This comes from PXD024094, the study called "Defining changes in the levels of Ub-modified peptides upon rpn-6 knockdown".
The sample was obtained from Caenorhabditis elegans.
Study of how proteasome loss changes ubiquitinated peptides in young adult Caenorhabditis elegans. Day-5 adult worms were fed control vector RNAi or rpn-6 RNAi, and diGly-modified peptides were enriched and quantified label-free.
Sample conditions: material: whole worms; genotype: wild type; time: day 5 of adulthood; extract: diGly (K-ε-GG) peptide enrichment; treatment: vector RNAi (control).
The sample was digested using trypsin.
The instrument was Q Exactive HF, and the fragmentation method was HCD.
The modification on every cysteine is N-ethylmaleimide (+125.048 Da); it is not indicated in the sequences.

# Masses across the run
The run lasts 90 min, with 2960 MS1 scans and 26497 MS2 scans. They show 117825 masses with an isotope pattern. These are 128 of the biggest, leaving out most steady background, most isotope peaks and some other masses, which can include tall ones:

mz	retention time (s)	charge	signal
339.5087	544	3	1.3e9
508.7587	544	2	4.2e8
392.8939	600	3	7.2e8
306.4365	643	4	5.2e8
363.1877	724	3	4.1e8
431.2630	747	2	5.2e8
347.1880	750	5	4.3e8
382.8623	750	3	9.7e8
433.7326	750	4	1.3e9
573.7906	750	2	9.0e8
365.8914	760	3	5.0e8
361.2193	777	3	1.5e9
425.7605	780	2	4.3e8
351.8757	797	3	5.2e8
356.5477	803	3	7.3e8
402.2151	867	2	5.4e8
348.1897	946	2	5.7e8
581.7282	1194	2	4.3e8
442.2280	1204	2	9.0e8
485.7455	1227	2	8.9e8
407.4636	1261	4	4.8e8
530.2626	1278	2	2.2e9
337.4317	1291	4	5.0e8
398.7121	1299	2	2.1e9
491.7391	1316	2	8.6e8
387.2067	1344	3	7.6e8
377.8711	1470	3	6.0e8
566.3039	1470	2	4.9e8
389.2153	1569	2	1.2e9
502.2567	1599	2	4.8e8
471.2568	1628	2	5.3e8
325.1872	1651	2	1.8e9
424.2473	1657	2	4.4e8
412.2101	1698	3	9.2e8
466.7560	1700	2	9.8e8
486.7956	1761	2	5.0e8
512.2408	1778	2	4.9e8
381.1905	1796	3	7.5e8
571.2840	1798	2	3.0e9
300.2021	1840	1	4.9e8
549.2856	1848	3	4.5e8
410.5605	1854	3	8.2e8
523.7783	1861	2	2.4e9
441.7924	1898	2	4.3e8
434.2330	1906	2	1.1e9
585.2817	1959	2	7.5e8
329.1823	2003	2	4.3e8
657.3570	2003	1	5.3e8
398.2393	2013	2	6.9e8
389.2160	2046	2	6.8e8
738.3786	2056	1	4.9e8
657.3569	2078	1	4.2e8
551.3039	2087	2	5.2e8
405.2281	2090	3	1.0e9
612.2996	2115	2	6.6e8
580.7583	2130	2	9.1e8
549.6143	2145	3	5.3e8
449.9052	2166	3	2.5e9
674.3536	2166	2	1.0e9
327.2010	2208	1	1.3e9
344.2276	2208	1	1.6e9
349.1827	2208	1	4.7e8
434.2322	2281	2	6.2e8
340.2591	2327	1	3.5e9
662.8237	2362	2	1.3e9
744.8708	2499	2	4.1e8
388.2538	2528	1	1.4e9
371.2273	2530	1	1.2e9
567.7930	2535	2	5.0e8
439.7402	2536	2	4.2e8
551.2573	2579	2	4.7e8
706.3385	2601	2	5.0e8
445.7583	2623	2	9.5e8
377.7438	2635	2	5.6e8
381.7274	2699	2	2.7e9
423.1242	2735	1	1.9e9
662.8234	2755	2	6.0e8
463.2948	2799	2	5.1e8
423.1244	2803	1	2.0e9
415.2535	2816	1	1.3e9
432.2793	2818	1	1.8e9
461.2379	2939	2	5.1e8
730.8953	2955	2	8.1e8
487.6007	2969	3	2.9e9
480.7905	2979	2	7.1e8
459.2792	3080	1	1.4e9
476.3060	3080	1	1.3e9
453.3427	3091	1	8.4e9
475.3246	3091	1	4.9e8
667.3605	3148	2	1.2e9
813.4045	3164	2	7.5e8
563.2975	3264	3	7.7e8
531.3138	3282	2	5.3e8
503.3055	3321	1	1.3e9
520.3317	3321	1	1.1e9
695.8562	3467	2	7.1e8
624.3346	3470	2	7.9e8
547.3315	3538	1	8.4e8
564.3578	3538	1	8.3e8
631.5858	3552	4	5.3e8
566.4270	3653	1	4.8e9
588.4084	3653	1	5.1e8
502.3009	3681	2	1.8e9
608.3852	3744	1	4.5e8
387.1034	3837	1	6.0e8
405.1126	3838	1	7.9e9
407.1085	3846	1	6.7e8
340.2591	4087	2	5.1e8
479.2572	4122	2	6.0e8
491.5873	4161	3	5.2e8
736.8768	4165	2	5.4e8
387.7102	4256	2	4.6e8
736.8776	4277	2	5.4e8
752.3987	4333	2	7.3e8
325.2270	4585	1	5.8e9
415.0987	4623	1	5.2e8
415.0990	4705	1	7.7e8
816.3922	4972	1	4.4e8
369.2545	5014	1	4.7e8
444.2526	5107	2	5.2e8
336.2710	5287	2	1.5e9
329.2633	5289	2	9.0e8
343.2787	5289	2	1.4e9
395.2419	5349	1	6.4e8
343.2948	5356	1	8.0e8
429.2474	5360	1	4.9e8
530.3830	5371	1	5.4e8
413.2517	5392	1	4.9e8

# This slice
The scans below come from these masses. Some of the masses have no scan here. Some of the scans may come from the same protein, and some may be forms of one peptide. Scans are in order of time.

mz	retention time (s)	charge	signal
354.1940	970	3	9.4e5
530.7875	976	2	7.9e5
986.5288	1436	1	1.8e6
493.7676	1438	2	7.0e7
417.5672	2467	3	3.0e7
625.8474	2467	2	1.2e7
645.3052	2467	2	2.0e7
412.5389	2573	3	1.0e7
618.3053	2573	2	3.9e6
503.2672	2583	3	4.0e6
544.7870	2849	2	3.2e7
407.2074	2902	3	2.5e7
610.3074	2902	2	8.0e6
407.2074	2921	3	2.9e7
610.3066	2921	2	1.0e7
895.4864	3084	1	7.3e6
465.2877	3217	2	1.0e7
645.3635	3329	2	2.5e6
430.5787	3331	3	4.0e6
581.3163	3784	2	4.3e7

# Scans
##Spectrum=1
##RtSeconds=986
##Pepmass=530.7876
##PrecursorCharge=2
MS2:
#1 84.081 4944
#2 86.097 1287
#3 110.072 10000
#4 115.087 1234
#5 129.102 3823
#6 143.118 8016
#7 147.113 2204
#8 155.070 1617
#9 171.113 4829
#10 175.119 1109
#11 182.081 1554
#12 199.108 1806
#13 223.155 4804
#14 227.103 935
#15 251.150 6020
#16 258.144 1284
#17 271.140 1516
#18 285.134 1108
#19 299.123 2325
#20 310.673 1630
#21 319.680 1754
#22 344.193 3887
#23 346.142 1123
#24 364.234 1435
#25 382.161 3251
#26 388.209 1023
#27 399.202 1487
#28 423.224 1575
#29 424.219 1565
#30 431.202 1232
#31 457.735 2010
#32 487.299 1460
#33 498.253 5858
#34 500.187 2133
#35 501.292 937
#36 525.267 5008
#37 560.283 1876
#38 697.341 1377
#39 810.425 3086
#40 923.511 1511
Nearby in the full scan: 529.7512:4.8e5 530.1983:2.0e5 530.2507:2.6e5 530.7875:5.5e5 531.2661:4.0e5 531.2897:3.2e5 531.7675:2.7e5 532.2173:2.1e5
Rank 1: HLIHHFEK [99%]
From: Vitellogenin-5 (vit-5, P06125) (or a close relative)
Matched peaks: imm(H) = 110.07 | b(2)+ = 251.15 | imm(K-NH3) = 84.08 | a(2)+ = 223.16 | y(1)-H2O+ = 129.10 | y(6)+ = 810.43 | y(1)+ = 147.11 | b(7)++ = 457.74 | y(4)+ = 560.28 | b(5)++ = 319.68 | b(5)-H2O++ = 310.67 | y(3)+ = 423.22 | y(7)+ = 923.51 | b(3)+ = 364.23 | y(5)+ = 697.34 | imm(L/I) = 86.10 | y(2)-H2O+ = 258.14 | HF internal = 285.13 | IHH internal = 388.21 | b(4)+ = 501.29

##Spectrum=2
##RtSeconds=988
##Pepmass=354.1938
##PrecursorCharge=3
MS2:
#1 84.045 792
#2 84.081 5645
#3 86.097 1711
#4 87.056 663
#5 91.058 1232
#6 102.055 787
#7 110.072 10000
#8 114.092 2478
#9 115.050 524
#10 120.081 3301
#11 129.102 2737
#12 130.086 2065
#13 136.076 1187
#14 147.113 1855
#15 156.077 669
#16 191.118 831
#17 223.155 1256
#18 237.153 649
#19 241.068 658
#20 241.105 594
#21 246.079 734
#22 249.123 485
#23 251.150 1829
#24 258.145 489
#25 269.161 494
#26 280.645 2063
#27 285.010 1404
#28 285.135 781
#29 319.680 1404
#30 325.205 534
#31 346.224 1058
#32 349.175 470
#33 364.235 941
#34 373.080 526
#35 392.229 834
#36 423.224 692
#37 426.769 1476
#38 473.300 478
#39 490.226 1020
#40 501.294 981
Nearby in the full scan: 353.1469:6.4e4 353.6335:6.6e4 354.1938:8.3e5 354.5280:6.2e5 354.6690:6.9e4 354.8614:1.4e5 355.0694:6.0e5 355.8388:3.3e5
Same neutral mass as scan 1, at another charge and at about the same time. Recurring here: that scan's b(2)+, b(3)+, b(4)+, b(5)++, y(1)+ and y(3)+.
Rank 1: HLIHHFEK [98%]
From: Vitellogenin-5 (vit-5, P06125) (or a close relative)
Matched peaks: imm(H) = 110.07 | imm(K-NH3) = 84.08 | imm(F) = 120.08 | y(1)-H2O+ = 129.10 | y(1)-NH3+ = 130.09 | y(4)++ = 280.65 | y(1)+ = 147.11 | b(2)+ = 251.15 | imm(L/I) = 86.10 | b(5)++ = 319.68 | a(2)+ = 223.16 | b(3)-H2O+ = 346.22 | b(4)+ = 501.29 | b(3)+ = 364.24 | imm(E-H2O) = 84.05 | imm(E) = 102.06 | HF internal = 285.14 | y(3)+ = 423.22 | y(2)-H2O+ = 258.15 | a(4)+ = 473.30 | y(5)++ = 349.18

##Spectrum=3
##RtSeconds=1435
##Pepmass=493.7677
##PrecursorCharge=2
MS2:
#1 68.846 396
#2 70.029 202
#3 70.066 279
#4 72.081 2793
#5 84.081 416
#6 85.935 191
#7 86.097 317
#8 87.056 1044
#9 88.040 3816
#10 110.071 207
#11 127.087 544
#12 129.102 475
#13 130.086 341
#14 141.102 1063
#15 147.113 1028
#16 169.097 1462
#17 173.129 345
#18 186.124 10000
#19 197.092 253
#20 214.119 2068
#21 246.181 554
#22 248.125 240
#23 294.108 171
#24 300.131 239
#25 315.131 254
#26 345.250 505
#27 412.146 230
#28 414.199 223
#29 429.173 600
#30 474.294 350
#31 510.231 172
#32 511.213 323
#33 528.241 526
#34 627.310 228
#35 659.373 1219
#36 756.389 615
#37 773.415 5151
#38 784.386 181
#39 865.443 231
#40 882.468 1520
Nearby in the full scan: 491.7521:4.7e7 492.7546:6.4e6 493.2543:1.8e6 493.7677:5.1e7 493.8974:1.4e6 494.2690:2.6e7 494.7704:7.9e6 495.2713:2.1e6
Rank 1: NVNGQEVVK [99%]
From: Vitellogenin-5 (vit-5, P06125) (or a close relative)
Matched peaks: a(2)+ = 186.12 | y(7)+ = 773.42 | imm(V) = 72.08 | b(2)+ = 214.12 | y(6)+ = 659.37 | a(1)+ = 87.06 | y(1)+ = 147.11 | y(7)-NH3+ = 756.39 | NGQE internal = 429.17 | y(2)+ = 246.18 | y(3)+ = 345.25 | y(1)-H2O+ = 129.10 | imm(K-NH3) = 84.08 | y(4)+ = 474.29 | y(1)-NH3+ = 130.09 | GQE internal = 315.13 | b(2)-NH3+ = 197.09 | NGQ internal = 300.13 | GQEV internal = 414.20

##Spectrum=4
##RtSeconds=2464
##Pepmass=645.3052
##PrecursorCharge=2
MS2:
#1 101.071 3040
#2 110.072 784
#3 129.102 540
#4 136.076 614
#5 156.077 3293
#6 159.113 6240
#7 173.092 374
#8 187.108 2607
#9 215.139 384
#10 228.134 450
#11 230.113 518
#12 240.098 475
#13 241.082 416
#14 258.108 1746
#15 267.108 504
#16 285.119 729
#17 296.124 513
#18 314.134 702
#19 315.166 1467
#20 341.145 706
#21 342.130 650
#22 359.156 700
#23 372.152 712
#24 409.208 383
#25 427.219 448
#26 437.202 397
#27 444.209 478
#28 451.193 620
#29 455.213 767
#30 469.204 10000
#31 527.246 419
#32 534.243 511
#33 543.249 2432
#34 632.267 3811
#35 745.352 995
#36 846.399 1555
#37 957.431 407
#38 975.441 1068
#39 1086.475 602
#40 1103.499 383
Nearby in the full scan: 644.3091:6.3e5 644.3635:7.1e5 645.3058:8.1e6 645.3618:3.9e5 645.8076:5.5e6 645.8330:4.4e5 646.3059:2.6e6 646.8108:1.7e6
Rank 1: SVQETLYPSEH [99%]
From: Vitellogenin-5 (vit-5, P06125) (or a close relative)
Matched peaks: y(4)+ = 469.20 | a(2)+ = 159.11 | y(5)+ = 632.27 | y(1)+ = 156.08 | imm(Q) = 101.07 | b(2)+ = 187.11 | y(9)-H2O++ = 543.25 | QE internal = 258.11 | y(7)+ = 846.40 | b(3)+ = 315.17 | y(8)+ = 975.44 | y(6)+ = 745.35 | imm(H) = 110.07 | y(2)+ = 285.12 | y(3)+ = 372.15 | QET-H2O internal = 341.15 | PSE internal = 314.13 | QET internal = 359.16 | y(4)-H2O+ = 451.19 | imm(Y) = 136.08 | y(9)-NH3+ = 1086.48 | QE-CO internal = 230.11 | PSE-H2O internal = 296.12 | y(2)-H2O+ = 267.11 | b(4)+ = 444.21 | QE-H2O internal = 240.10 | VQ internal = 228.13 | b(5)-H2O+ = 527.25 | y(8)-H2O+ = 957.43 | TL internal = 215.14 | y(9)+ = 1103.50

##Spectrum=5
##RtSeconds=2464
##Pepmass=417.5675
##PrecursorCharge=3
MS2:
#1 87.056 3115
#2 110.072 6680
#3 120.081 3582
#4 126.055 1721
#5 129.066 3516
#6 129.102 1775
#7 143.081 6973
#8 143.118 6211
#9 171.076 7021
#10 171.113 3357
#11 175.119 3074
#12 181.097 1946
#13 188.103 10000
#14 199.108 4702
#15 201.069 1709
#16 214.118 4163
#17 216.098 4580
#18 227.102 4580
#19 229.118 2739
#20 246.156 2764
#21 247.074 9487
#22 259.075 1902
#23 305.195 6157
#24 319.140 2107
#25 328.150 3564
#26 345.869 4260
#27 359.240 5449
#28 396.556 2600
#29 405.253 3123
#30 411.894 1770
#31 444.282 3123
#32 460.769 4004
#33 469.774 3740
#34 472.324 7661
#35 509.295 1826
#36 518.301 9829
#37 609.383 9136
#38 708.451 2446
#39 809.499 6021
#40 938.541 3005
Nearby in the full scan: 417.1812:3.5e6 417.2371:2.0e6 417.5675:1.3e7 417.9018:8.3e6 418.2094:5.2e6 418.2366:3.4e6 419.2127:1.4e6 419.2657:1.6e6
Rank 1: NTPETVHLIAR [99%]
From: Vitellogenin-5 (vit-5, P06125) (or a close relative)
Matched peaks: a(2)+ = 188.10 | y(9)++ = 518.30 | y(5)+ = 609.38 | y(4)+ = 472.32 | imm(H) = 110.07 | y(5)++ = 305.20 | y(7)+ = 809.50 | y(3)+ = 359.24 | TP internal = 199.11 | b(2)+ = 216.10 | PE internal = 227.10 | y(9)+++ = 345.87 | y(8)-H2O++ = 460.77 | y(8)++ = 469.77 | TPE internal = 328.15 | TP-CO internal = 171.11 | y(7)++ = 405.25 | a(1)+ = 87.06 | y(1)+ = 175.12 | y(8)+ = 938.54 | y(2)+ = 246.16 | y(6)+ = 708.45 | TP-H2O internal = 181.10 | y(9)-H2O++ = 509.30 | prec-NH3+++ = 411.89

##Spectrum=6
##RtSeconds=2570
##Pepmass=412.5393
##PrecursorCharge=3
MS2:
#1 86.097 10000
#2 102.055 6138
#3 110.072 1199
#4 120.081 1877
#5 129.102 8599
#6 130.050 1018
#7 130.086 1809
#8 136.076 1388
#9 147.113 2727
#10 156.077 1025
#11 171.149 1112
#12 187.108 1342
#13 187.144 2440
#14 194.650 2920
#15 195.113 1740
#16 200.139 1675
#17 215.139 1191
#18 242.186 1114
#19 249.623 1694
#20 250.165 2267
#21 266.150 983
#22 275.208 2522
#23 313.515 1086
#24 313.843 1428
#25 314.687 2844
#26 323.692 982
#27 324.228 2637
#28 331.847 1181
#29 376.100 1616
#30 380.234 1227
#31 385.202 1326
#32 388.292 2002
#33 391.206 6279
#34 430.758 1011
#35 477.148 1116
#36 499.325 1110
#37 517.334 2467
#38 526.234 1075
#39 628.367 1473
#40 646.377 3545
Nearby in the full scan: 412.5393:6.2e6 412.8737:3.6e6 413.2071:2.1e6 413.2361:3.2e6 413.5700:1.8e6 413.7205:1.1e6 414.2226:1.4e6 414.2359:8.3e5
Rank 1: M(ox)CTIEELKK [99%]
From: Vitellogenin-5 (vit-5, P06125) (or a close relative)
Matched peaks: imm(L/I) = 86.10 | y(1)-H2O+ = 129.10 | prec-CH4SO+++ = 391.21 | imm(E) = 102.06 | y(5)+ = 646.38 | y(3)++ = 194.65 | y(5)-H2O++ = 314.69 | y(1)+ = 147.11 | y(2)+ = 275.21 | y(4)+ = 517.33 | TI-CO internal = 187.14 | y(4)-H2O++ = 250.17 | y(3)+ = 388.29 | y(1)-NH3+ = 130.09 | b(2)+ = 376.10 | y(5)-H2O+ = 628.37 | y(6)++ = 380.23 | TI internal = 215.14 | b(3)+ = 477.15 | LK internal = 242.19 | y(4)-H2O+ = 499.33 | b(4)-CH4SO+ = 526.23 | y(7)++ = 430.76 | y(5)++ = 323.69

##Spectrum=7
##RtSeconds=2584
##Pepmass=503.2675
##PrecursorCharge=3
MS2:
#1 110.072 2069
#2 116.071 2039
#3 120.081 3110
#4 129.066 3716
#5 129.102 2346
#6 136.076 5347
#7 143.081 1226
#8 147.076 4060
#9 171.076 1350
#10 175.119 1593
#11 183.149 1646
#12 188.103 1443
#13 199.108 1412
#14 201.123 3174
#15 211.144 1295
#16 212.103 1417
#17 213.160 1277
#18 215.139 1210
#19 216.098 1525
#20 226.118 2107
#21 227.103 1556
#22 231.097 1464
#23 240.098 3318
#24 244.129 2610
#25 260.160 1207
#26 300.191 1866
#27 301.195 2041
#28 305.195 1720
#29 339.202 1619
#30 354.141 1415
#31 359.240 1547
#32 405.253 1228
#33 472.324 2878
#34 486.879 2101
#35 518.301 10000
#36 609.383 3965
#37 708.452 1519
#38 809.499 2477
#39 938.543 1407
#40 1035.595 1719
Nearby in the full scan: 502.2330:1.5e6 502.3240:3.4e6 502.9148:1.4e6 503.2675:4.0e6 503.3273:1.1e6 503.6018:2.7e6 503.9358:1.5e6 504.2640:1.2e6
Relative to scan 5, the neutral mass is about 257.10 Da heavier. The peaks in common include scan 5's y(4)+, y(5)+, y(5)++, y(6)+, y(7)+, y(7)++, y(8)+ and y(9)++.
Rank 1: EQNTPETVHLIAR [99%]
From: Vitellogenin-5 (vit-5, P06125) (or a close relative)
Matched peaks: y(9)++ = 518.30 | y(5)+ = 609.38 | b(2)-H2O+ = 240.10 | TV internal = 201.12 | y(4)+ = 472.32 | y(7)+ = 809.50 | imm(H) = 110.07 | y(5)++ = 305.20 | y(9)+ = 1035.60 | y(1)+ = 175.12 | PE internal = 227.10 | y(3)+ = 359.24 | NT internal = 216.10 | y(6)+ = 708.45 | ET internal = 231.10 | NT-CO internal = 188.10 | b(3)-H2O+ = 354.14 | TP internal = 199.11 | y(8)+ = 938.54 | y(7)++ = 405.25

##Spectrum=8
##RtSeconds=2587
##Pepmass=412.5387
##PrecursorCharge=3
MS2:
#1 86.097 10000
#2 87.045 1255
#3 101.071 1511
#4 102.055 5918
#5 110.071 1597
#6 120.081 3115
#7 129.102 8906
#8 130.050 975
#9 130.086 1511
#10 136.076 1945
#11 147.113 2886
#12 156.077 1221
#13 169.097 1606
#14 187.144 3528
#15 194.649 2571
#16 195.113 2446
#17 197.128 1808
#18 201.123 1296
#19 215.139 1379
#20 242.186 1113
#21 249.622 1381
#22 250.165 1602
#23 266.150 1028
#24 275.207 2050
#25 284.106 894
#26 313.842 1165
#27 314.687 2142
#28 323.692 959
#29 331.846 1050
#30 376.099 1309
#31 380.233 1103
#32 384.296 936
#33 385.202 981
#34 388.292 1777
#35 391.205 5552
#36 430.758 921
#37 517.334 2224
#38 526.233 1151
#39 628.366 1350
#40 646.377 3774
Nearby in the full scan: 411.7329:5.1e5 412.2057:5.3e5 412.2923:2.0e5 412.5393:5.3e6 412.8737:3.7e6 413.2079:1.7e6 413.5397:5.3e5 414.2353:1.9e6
Same precursor as scan 6 and at about the same time. The peaks in common include scan 6's y(2)+, y(3)+, y(3)++, y(4)+, y(5)+, y(5)++, y(6)++ and y(7)++.
Rank 1: M(ox)CTIEELKK [99%]
From: Vitellogenin-5 (vit-5, P06125) (or a close relative)
Matched peaks: imm(L/I) = 86.10 | y(1)-H2O+ = 129.10 | imm(E) = 102.06 | prec-CH4SO+++ = 391.21 | y(5)+ = 646.38 | TI-CO internal = 187.14 | y(1)+ = 147.11 | y(3)++ = 194.65 | y(4)+ = 517.33 | y(5)-H2O++ = 314.69 | y(2)+ = 275.21 | TI-H2O internal = 197.13 | y(3)+ = 388.29 | y(4)-H2O++ = 250.17 | y(1)-NH3+ = 130.09 | TI internal = 215.14 | y(5)-H2O+ = 628.37 | b(2)+ = 376.10 | b(4)-CH4SO+ = 526.23 | LK internal = 242.19 | y(6)++ = 380.23 | y(5)++ = 323.69 | y(7)++ = 430.76

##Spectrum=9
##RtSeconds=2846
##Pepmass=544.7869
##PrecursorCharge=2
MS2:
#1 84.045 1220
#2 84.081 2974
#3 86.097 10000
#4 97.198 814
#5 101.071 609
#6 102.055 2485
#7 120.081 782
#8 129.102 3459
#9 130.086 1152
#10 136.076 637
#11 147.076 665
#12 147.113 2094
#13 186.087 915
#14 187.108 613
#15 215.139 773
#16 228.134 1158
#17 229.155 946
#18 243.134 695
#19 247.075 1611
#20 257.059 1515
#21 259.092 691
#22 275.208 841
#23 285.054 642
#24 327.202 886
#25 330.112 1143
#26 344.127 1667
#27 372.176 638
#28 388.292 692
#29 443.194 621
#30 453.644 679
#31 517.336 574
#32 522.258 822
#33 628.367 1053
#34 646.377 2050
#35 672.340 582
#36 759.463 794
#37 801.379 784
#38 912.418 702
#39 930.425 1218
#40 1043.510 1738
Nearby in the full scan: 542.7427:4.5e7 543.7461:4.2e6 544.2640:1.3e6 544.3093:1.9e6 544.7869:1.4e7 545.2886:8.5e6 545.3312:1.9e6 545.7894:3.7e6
Against scan 8, this peptide measures about 147.04 Da lighter. Shared peaks include scan 8's y(1)+, y(2)+, y(3)+, y(4)+ and y(5)+.
Rank 1: CTIEELKK [99%]
From: Vitellogenin-5 (vit-5, P06125) (or a close relative)
Matched peaks: imm(L/I) = 86.10 | y(1)-H2O+ = 129.10 | imm(K-NH3) = 84.08 | imm(E) = 102.06 | y(1)+ = 147.11 | y(5)+ = 646.38 | imm(E-H2O) = 84.05 | y(1)-NH3+ = 130.09 | b(2)+ = 330.11 | y(5)-H2O+ = 628.37 | y(2)+ = 275.21 | y(6)+ = 759.46 | y(3)+ = 388.29 | IEE internal = 372.18 | b(3)+ = 443.19 | y(4)+ = 517.34

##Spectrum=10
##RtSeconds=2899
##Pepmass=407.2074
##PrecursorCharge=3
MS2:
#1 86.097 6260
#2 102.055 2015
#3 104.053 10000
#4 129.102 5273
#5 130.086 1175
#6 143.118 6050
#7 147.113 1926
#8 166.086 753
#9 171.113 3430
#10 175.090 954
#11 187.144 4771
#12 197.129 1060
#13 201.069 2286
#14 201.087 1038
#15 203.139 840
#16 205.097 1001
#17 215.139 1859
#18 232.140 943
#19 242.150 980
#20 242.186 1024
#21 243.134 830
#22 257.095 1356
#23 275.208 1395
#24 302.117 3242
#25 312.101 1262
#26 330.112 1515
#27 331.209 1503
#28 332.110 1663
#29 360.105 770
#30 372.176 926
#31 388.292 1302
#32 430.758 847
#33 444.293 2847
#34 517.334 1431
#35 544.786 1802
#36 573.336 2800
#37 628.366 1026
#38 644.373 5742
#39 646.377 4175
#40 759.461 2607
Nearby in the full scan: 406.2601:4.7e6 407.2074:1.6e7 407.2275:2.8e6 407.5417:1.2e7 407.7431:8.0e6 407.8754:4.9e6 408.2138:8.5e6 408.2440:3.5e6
Compared with scan 8, the neutral mass is about 15.99 Da lighter. Recurring here: that scan's y(1)+, y(2)+, y(3)+, y(4)+, y(5)+ and y(7)++. Moved by the same mass: scan 8's b(2)+ to 360.11.
Rank 1: MCTIEELKK [99%]
From: Vitellogenin-5 (vit-5, P06125) (or a close relative)
Matched peaks: imm(M) = 104.05 | imm(L/I) = 86.10 | y(1)-H2O+ = 129.10 | y(5)+ = 646.38 | y(6)+ = 759.46 | imm(E) = 102.06 | y(1)+ = 147.11 | y(8)++ = 544.79 | a(2)+ = 332.11 | y(4)+ = 517.33 | y(2)+ = 275.21 | y(3)+ = 388.29 | y(1)-NH3+ = 130.09 | y(5)-H2O+ = 628.37 | IEE internal = 372.18 | y(7)++ = 430.76 | b(2)+ = 360.11

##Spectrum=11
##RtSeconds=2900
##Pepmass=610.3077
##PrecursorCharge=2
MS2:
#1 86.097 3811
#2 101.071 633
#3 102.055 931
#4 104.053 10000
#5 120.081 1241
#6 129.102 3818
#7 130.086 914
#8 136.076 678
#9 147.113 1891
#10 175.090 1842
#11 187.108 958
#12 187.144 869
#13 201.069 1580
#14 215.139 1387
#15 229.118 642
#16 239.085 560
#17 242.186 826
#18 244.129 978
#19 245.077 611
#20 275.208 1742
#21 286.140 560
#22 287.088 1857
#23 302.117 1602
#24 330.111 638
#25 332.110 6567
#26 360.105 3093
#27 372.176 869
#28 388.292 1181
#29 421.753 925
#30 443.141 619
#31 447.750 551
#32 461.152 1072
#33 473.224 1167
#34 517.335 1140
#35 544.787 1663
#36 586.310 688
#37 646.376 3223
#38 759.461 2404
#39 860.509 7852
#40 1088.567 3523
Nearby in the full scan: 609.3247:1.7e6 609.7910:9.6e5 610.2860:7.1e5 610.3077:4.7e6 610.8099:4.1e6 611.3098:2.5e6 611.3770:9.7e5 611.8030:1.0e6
Same neutral mass as scan 10, at another charge and at about the same time. Shared peaks include that scan's b(2)+, y(1)+, y(2)+, y(3)+, y(4)+, y(5)+, y(6)+ and y(8)++.
Rank 1: MCTIEELKK [99%]
From: Vitellogenin-5 (vit-5, P06125) (or a close relative)
Matched peaks: imm(M) = 104.05 | y(7)+ = 860.51 | a(2)+ = 332.11 | y(1)-H2O+ = 129.10 | imm(L/I) = 86.10 | y(8)+ = 1088.57 | y(5)+ = 646.38 | b(2)+ = 360.11 | y(6)+ = 759.46 | y(1)+ = 147.11 | y(2)+ = 275.21 | y(8)++ = 544.79 | CT-CO internal = 302.12 | TI internal = 215.14 | y(3)+ = 388.29 | TIEE internal = 473.22 | y(4)+ = 517.34 | b(3)+ = 461.15 | imm(E) = 102.06 | y(7)-H2O++ = 421.75 | y(1)-NH3+ = 130.09 | TI-CO internal = 187.14 | IEE internal = 372.18 | LK internal = 242.19 | CT internal = 330.11 | b(3)-H2O+ = 443.14

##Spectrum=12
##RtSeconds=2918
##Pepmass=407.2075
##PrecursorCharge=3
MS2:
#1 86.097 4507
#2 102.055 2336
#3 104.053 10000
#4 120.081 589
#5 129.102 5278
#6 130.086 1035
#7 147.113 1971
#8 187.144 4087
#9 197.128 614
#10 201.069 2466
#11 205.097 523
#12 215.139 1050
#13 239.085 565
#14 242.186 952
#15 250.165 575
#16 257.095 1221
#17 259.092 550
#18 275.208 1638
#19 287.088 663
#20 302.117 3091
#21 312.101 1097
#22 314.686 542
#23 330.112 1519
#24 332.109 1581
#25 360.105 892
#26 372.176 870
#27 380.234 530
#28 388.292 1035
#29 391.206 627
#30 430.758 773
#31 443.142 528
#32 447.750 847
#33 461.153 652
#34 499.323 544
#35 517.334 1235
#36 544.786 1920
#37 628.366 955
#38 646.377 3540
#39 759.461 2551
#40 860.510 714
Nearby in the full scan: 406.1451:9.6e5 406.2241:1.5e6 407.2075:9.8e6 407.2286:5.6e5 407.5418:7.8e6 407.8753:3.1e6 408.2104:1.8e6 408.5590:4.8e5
The same neutral mass as scan 11, at another charge and at about the same time. Recurring here: scan 11's y(1)+, y(2)+, y(3)+, y(4)+, y(5)+, y(6)+, y(7)+ and y(8)++.
Rank 1: MCTIEELKK [99%]
From: Vitellogenin-5 (vit-5, P06125) (or a close relative)
Matched peaks: imm(M) = 104.05 | y(1)-H2O+ = 129.10 | imm(L/I) = 86.10 | TI-CO internal = 187.14 | y(5)+ = 646.38 | CT-CO internal = 302.12 | y(6)+ = 759.46 | imm(E) = 102.06 | y(1)+ = 147.11 | y(8)++ = 544.79 | y(2)+ = 275.21 | a(2)+ = 332.11 | CT internal = 330.11 | y(4)+ = 517.33 | CT-H2O internal = 312.10 | TI internal = 215.14 | y(1)-NH3+ = 130.09 | y(3)+ = 388.29 | y(5)-H2O+ = 628.37 | LK internal = 242.19 | b(2)+ = 360.11 | IEE internal = 372.18 | y(7)++ = 430.76 | y(7)+ = 860.51 | b(3)+ = 461.15 | TI-H2O internal = 197.13 | y(4)-H2O++ = 250.17 | EE internal = 259.09 | y(4)-H2O+ = 499.32 | y(5)-H2O++ = 314.69 | y(6)++ = 380.23 | b(3)-H2O+ = 443.14

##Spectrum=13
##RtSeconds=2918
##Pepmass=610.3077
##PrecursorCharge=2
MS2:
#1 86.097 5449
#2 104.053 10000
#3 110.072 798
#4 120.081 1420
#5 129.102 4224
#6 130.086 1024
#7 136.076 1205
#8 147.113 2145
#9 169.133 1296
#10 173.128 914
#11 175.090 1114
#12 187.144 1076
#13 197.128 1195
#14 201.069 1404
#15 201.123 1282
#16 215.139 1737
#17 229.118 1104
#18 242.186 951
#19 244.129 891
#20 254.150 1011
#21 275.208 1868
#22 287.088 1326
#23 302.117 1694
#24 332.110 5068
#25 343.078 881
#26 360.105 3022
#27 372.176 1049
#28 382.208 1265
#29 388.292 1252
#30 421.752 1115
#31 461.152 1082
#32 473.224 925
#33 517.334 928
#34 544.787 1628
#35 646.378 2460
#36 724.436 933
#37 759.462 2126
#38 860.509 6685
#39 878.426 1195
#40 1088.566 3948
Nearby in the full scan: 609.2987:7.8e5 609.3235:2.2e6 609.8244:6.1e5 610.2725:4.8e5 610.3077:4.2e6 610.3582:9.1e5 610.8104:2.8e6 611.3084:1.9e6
Same precursor as scan 11 and at about the same time. Shared peaks include that scan's y(2)+, y(3)+, y(4)+, y(5)+, y(6)+, y(7)+, y(8)+ and y(8)++.
Rank 1: MCTIEELKK [99%]
From: Vitellogenin-5 (vit-5, P06125) (or a close relative)
Matched peaks: imm(M) = 104.05 | y(7)+ = 860.51 | imm(L/I) = 86.10 | a(2)+ = 332.11 | y(1)-H2O+ = 129.10 | y(8)+ = 1088.57 | b(2)+ = 360.11 | y(5)+ = 646.38 | y(1)+ = 147.11 | y(6)+ = 759.46 | y(2)+ = 275.21 | TI internal = 215.14 | y(8)++ = 544.79 | y(3)+ = 388.29 | TI-H2O internal = 197.13 | y(7)-H2O++ = 421.75 | b(3)+ = 461.15 | TI-CO internal = 187.14 | IEE internal = 372.18 | y(1)-NH3+ = 130.09 | LK internal = 242.19 | y(4)+ = 517.33 | TIEE internal = 473.22

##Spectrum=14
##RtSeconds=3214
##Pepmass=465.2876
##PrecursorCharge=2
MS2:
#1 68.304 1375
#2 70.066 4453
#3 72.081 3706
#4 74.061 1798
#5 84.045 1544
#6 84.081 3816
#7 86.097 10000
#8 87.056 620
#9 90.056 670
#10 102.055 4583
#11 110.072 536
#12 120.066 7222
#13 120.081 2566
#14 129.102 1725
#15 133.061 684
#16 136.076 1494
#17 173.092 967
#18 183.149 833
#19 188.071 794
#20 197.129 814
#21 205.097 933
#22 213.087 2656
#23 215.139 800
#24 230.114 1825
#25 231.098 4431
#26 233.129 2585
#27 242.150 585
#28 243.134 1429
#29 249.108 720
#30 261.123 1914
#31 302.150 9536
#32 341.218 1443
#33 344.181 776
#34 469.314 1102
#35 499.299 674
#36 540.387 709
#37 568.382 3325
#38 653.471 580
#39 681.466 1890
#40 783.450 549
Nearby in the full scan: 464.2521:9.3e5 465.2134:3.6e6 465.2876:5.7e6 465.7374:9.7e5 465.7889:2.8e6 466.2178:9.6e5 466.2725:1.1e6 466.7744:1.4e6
Rank 1: KVQLVIET [98%]
From: Vitellogenin-5 (vit-5, P06125) (or a close relative)
Matched peaks: imm(L/I) = 86.10 | y(1)+ = 120.07 | y(1)-H2O+ = 102.06 | y(2)-H2O+ = 231.10 | imm(K-NH3) = 84.08 | imm(V) = 72.08 | b(5)+ = 568.38 | b(6)+ = 681.47 | imm(T) = 74.06 | imm(E-H2O) = 84.05 | VQL internal = 341.22 | IE internal = 243.13 | b(4)+ = 469.31 | IE-CO internal = 215.14 | y(3)-H2O+ = 344.18 | y(2)+ = 249.11 | a(5)+ = 540.39 | QL internal = 242.15 | a(6)+ = 653.47

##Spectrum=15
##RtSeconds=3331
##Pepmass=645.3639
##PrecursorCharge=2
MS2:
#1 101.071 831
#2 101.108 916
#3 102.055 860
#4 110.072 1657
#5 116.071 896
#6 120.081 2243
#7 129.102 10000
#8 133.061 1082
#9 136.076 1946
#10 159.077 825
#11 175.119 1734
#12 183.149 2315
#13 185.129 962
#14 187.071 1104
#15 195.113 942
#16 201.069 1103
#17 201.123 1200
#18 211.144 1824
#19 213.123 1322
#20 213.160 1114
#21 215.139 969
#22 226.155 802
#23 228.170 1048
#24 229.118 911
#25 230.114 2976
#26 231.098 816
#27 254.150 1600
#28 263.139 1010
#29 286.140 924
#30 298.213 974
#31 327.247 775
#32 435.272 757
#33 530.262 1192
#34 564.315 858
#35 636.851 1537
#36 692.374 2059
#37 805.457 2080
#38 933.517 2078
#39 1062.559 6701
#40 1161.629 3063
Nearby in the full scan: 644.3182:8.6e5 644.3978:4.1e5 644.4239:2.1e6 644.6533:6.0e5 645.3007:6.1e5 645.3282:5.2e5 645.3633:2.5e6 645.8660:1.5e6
Rank 1: KVEQLQEIFR [99%]
From: Vitellogenin-5 (vit-5, P06125)
Matched peaks: y(8)+ = 1062.56 | y(9)+ = 1161.63 | imm(F) = 120.08 | y(6)+ = 805.46 | y(7)+ = 933.52 | y(5)+ = 692.37 | b(2)-NH3+ = 211.14 | y(1)+ = 175.12 | prec-NH3++ = 636.85 | b(2)+ = 228.17 | a(1)+ = 101.11 | imm(E) = 102.06 | y(4)+ = 564.32 | imm(Q) = 101.07 | y(3)+ = 435.27

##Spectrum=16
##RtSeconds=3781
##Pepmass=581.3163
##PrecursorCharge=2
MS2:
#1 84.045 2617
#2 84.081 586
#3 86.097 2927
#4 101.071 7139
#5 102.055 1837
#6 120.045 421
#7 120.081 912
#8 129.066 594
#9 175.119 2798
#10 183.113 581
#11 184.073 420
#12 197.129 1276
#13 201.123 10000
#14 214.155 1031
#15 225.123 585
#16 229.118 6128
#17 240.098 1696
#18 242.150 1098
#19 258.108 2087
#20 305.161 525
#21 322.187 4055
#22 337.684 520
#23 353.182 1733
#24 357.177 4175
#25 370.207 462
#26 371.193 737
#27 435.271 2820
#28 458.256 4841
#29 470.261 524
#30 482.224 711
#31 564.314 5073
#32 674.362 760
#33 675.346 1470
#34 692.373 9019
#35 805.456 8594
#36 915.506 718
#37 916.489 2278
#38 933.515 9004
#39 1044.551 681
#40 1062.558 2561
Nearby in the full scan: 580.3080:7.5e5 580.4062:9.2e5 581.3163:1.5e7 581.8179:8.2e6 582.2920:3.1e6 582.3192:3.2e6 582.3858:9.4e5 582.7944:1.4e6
Against scan 15, this peptide measures about 128.10 Da lighter. The peaks in common include scan 15's y(1)+, y(3)+, y(4)+, y(5)+, y(6)+, y(7)+ and y(8)+.
Rank 1: VEQLQEIFR [99%]
From: Vitellogenin-5 (vit-5, P06125)
Matched peaks: a(2)+ = 201.12 | y(5)+ = 692.37 | y(7)+ = 933.52 | y(6)+ = 805.46 | imm(Q) = 101.07 | b(2)+ = 229.12 | y(4)+ = 564.31 | y(7)-H2O++ = 458.26 | b(3)+ = 357.18 | y(2)+ = 322.19 | imm(L/I) = 86.10 | y(3)+ = 435.27 | y(1)+ = 175.12 | imm(E-H2O) = 84.05 | y(8)+ = 1062.56 | y(7)-NH3+ = 916.49 | EQ internal = 258.11 | imm(E) = 102.06 | EQL-H2O internal = 353.18 | EQ-H2O internal = 240.10 | y(5)-NH3+ = 675.35 | QL internal = 242.15 | QL-CO internal = 214.16 | imm(F) = 120.08 | y(5)-H2O+ = 674.36 | EQL internal = 371.19 | y(7)-H2O+ = 915.51 | y(8)-H2O+ = 1044.55 | y(2)-NH3+ = 305.16 | b(4)+ = 470.26 | y(5)-H2O++ = 337.68 | QLQ internal = 370.21

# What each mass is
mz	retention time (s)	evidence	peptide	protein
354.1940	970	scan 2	HLIHHFEK	vit-5 (or a close relative)
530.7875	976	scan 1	HLIHHFEK	vit-5 (or a close relative)
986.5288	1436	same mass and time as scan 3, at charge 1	NVNGQEVVK	vit-5 (or a close relative)
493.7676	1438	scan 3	NVNGQEVVK	vit-5 (or a close relative)
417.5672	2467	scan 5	NTPETVHLIAR	vit-5 (or a close relative)
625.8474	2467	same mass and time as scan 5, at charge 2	NTPETVHLIAR	vit-5 (or a close relative)
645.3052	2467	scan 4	SVQETLYPSEH	vit-5 (or a close relative)
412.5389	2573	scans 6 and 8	M(ox)CTIEELKK	vit-5 (or a close relative)
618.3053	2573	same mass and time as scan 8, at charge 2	M(ox)CTIEELKK	vit-5 (or a close relative)
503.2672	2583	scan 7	EQNTPETVHLIAR	vit-5 (or a close relative)
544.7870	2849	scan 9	CTIEELKK	vit-5 (or a close relative)
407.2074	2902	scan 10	MCTIEELKK	vit-5 (or a close relative)
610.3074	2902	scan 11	MCTIEELKK	vit-5 (or a close relative)
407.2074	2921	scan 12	MCTIEELKK	vit-5 (or a close relative)
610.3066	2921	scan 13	MCTIEELKK	vit-5 (or a close relative)
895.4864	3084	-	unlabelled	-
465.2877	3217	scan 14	KVQLVIET	vit-5 (or a close relative)
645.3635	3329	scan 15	KVEQLQEIFR	vit-5
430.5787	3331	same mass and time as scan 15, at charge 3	KVEQLQEIFR	vit-5
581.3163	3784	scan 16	VEQLQEIFR	vit-5

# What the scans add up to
- Scans 1, 2, 3, 4, 5, 6, 7, 8, 9, 10, 11, 12, 13, 14, 15 and 16: 10 peptides of Vitellogenin-5 (vit-5, P06125). These scans cover residues 259-267, 329-338, 344-356, 363-371, 383-390, 403-410 and 424-434 of its 1603 residues. 8 of the peptides could also come from a close relative.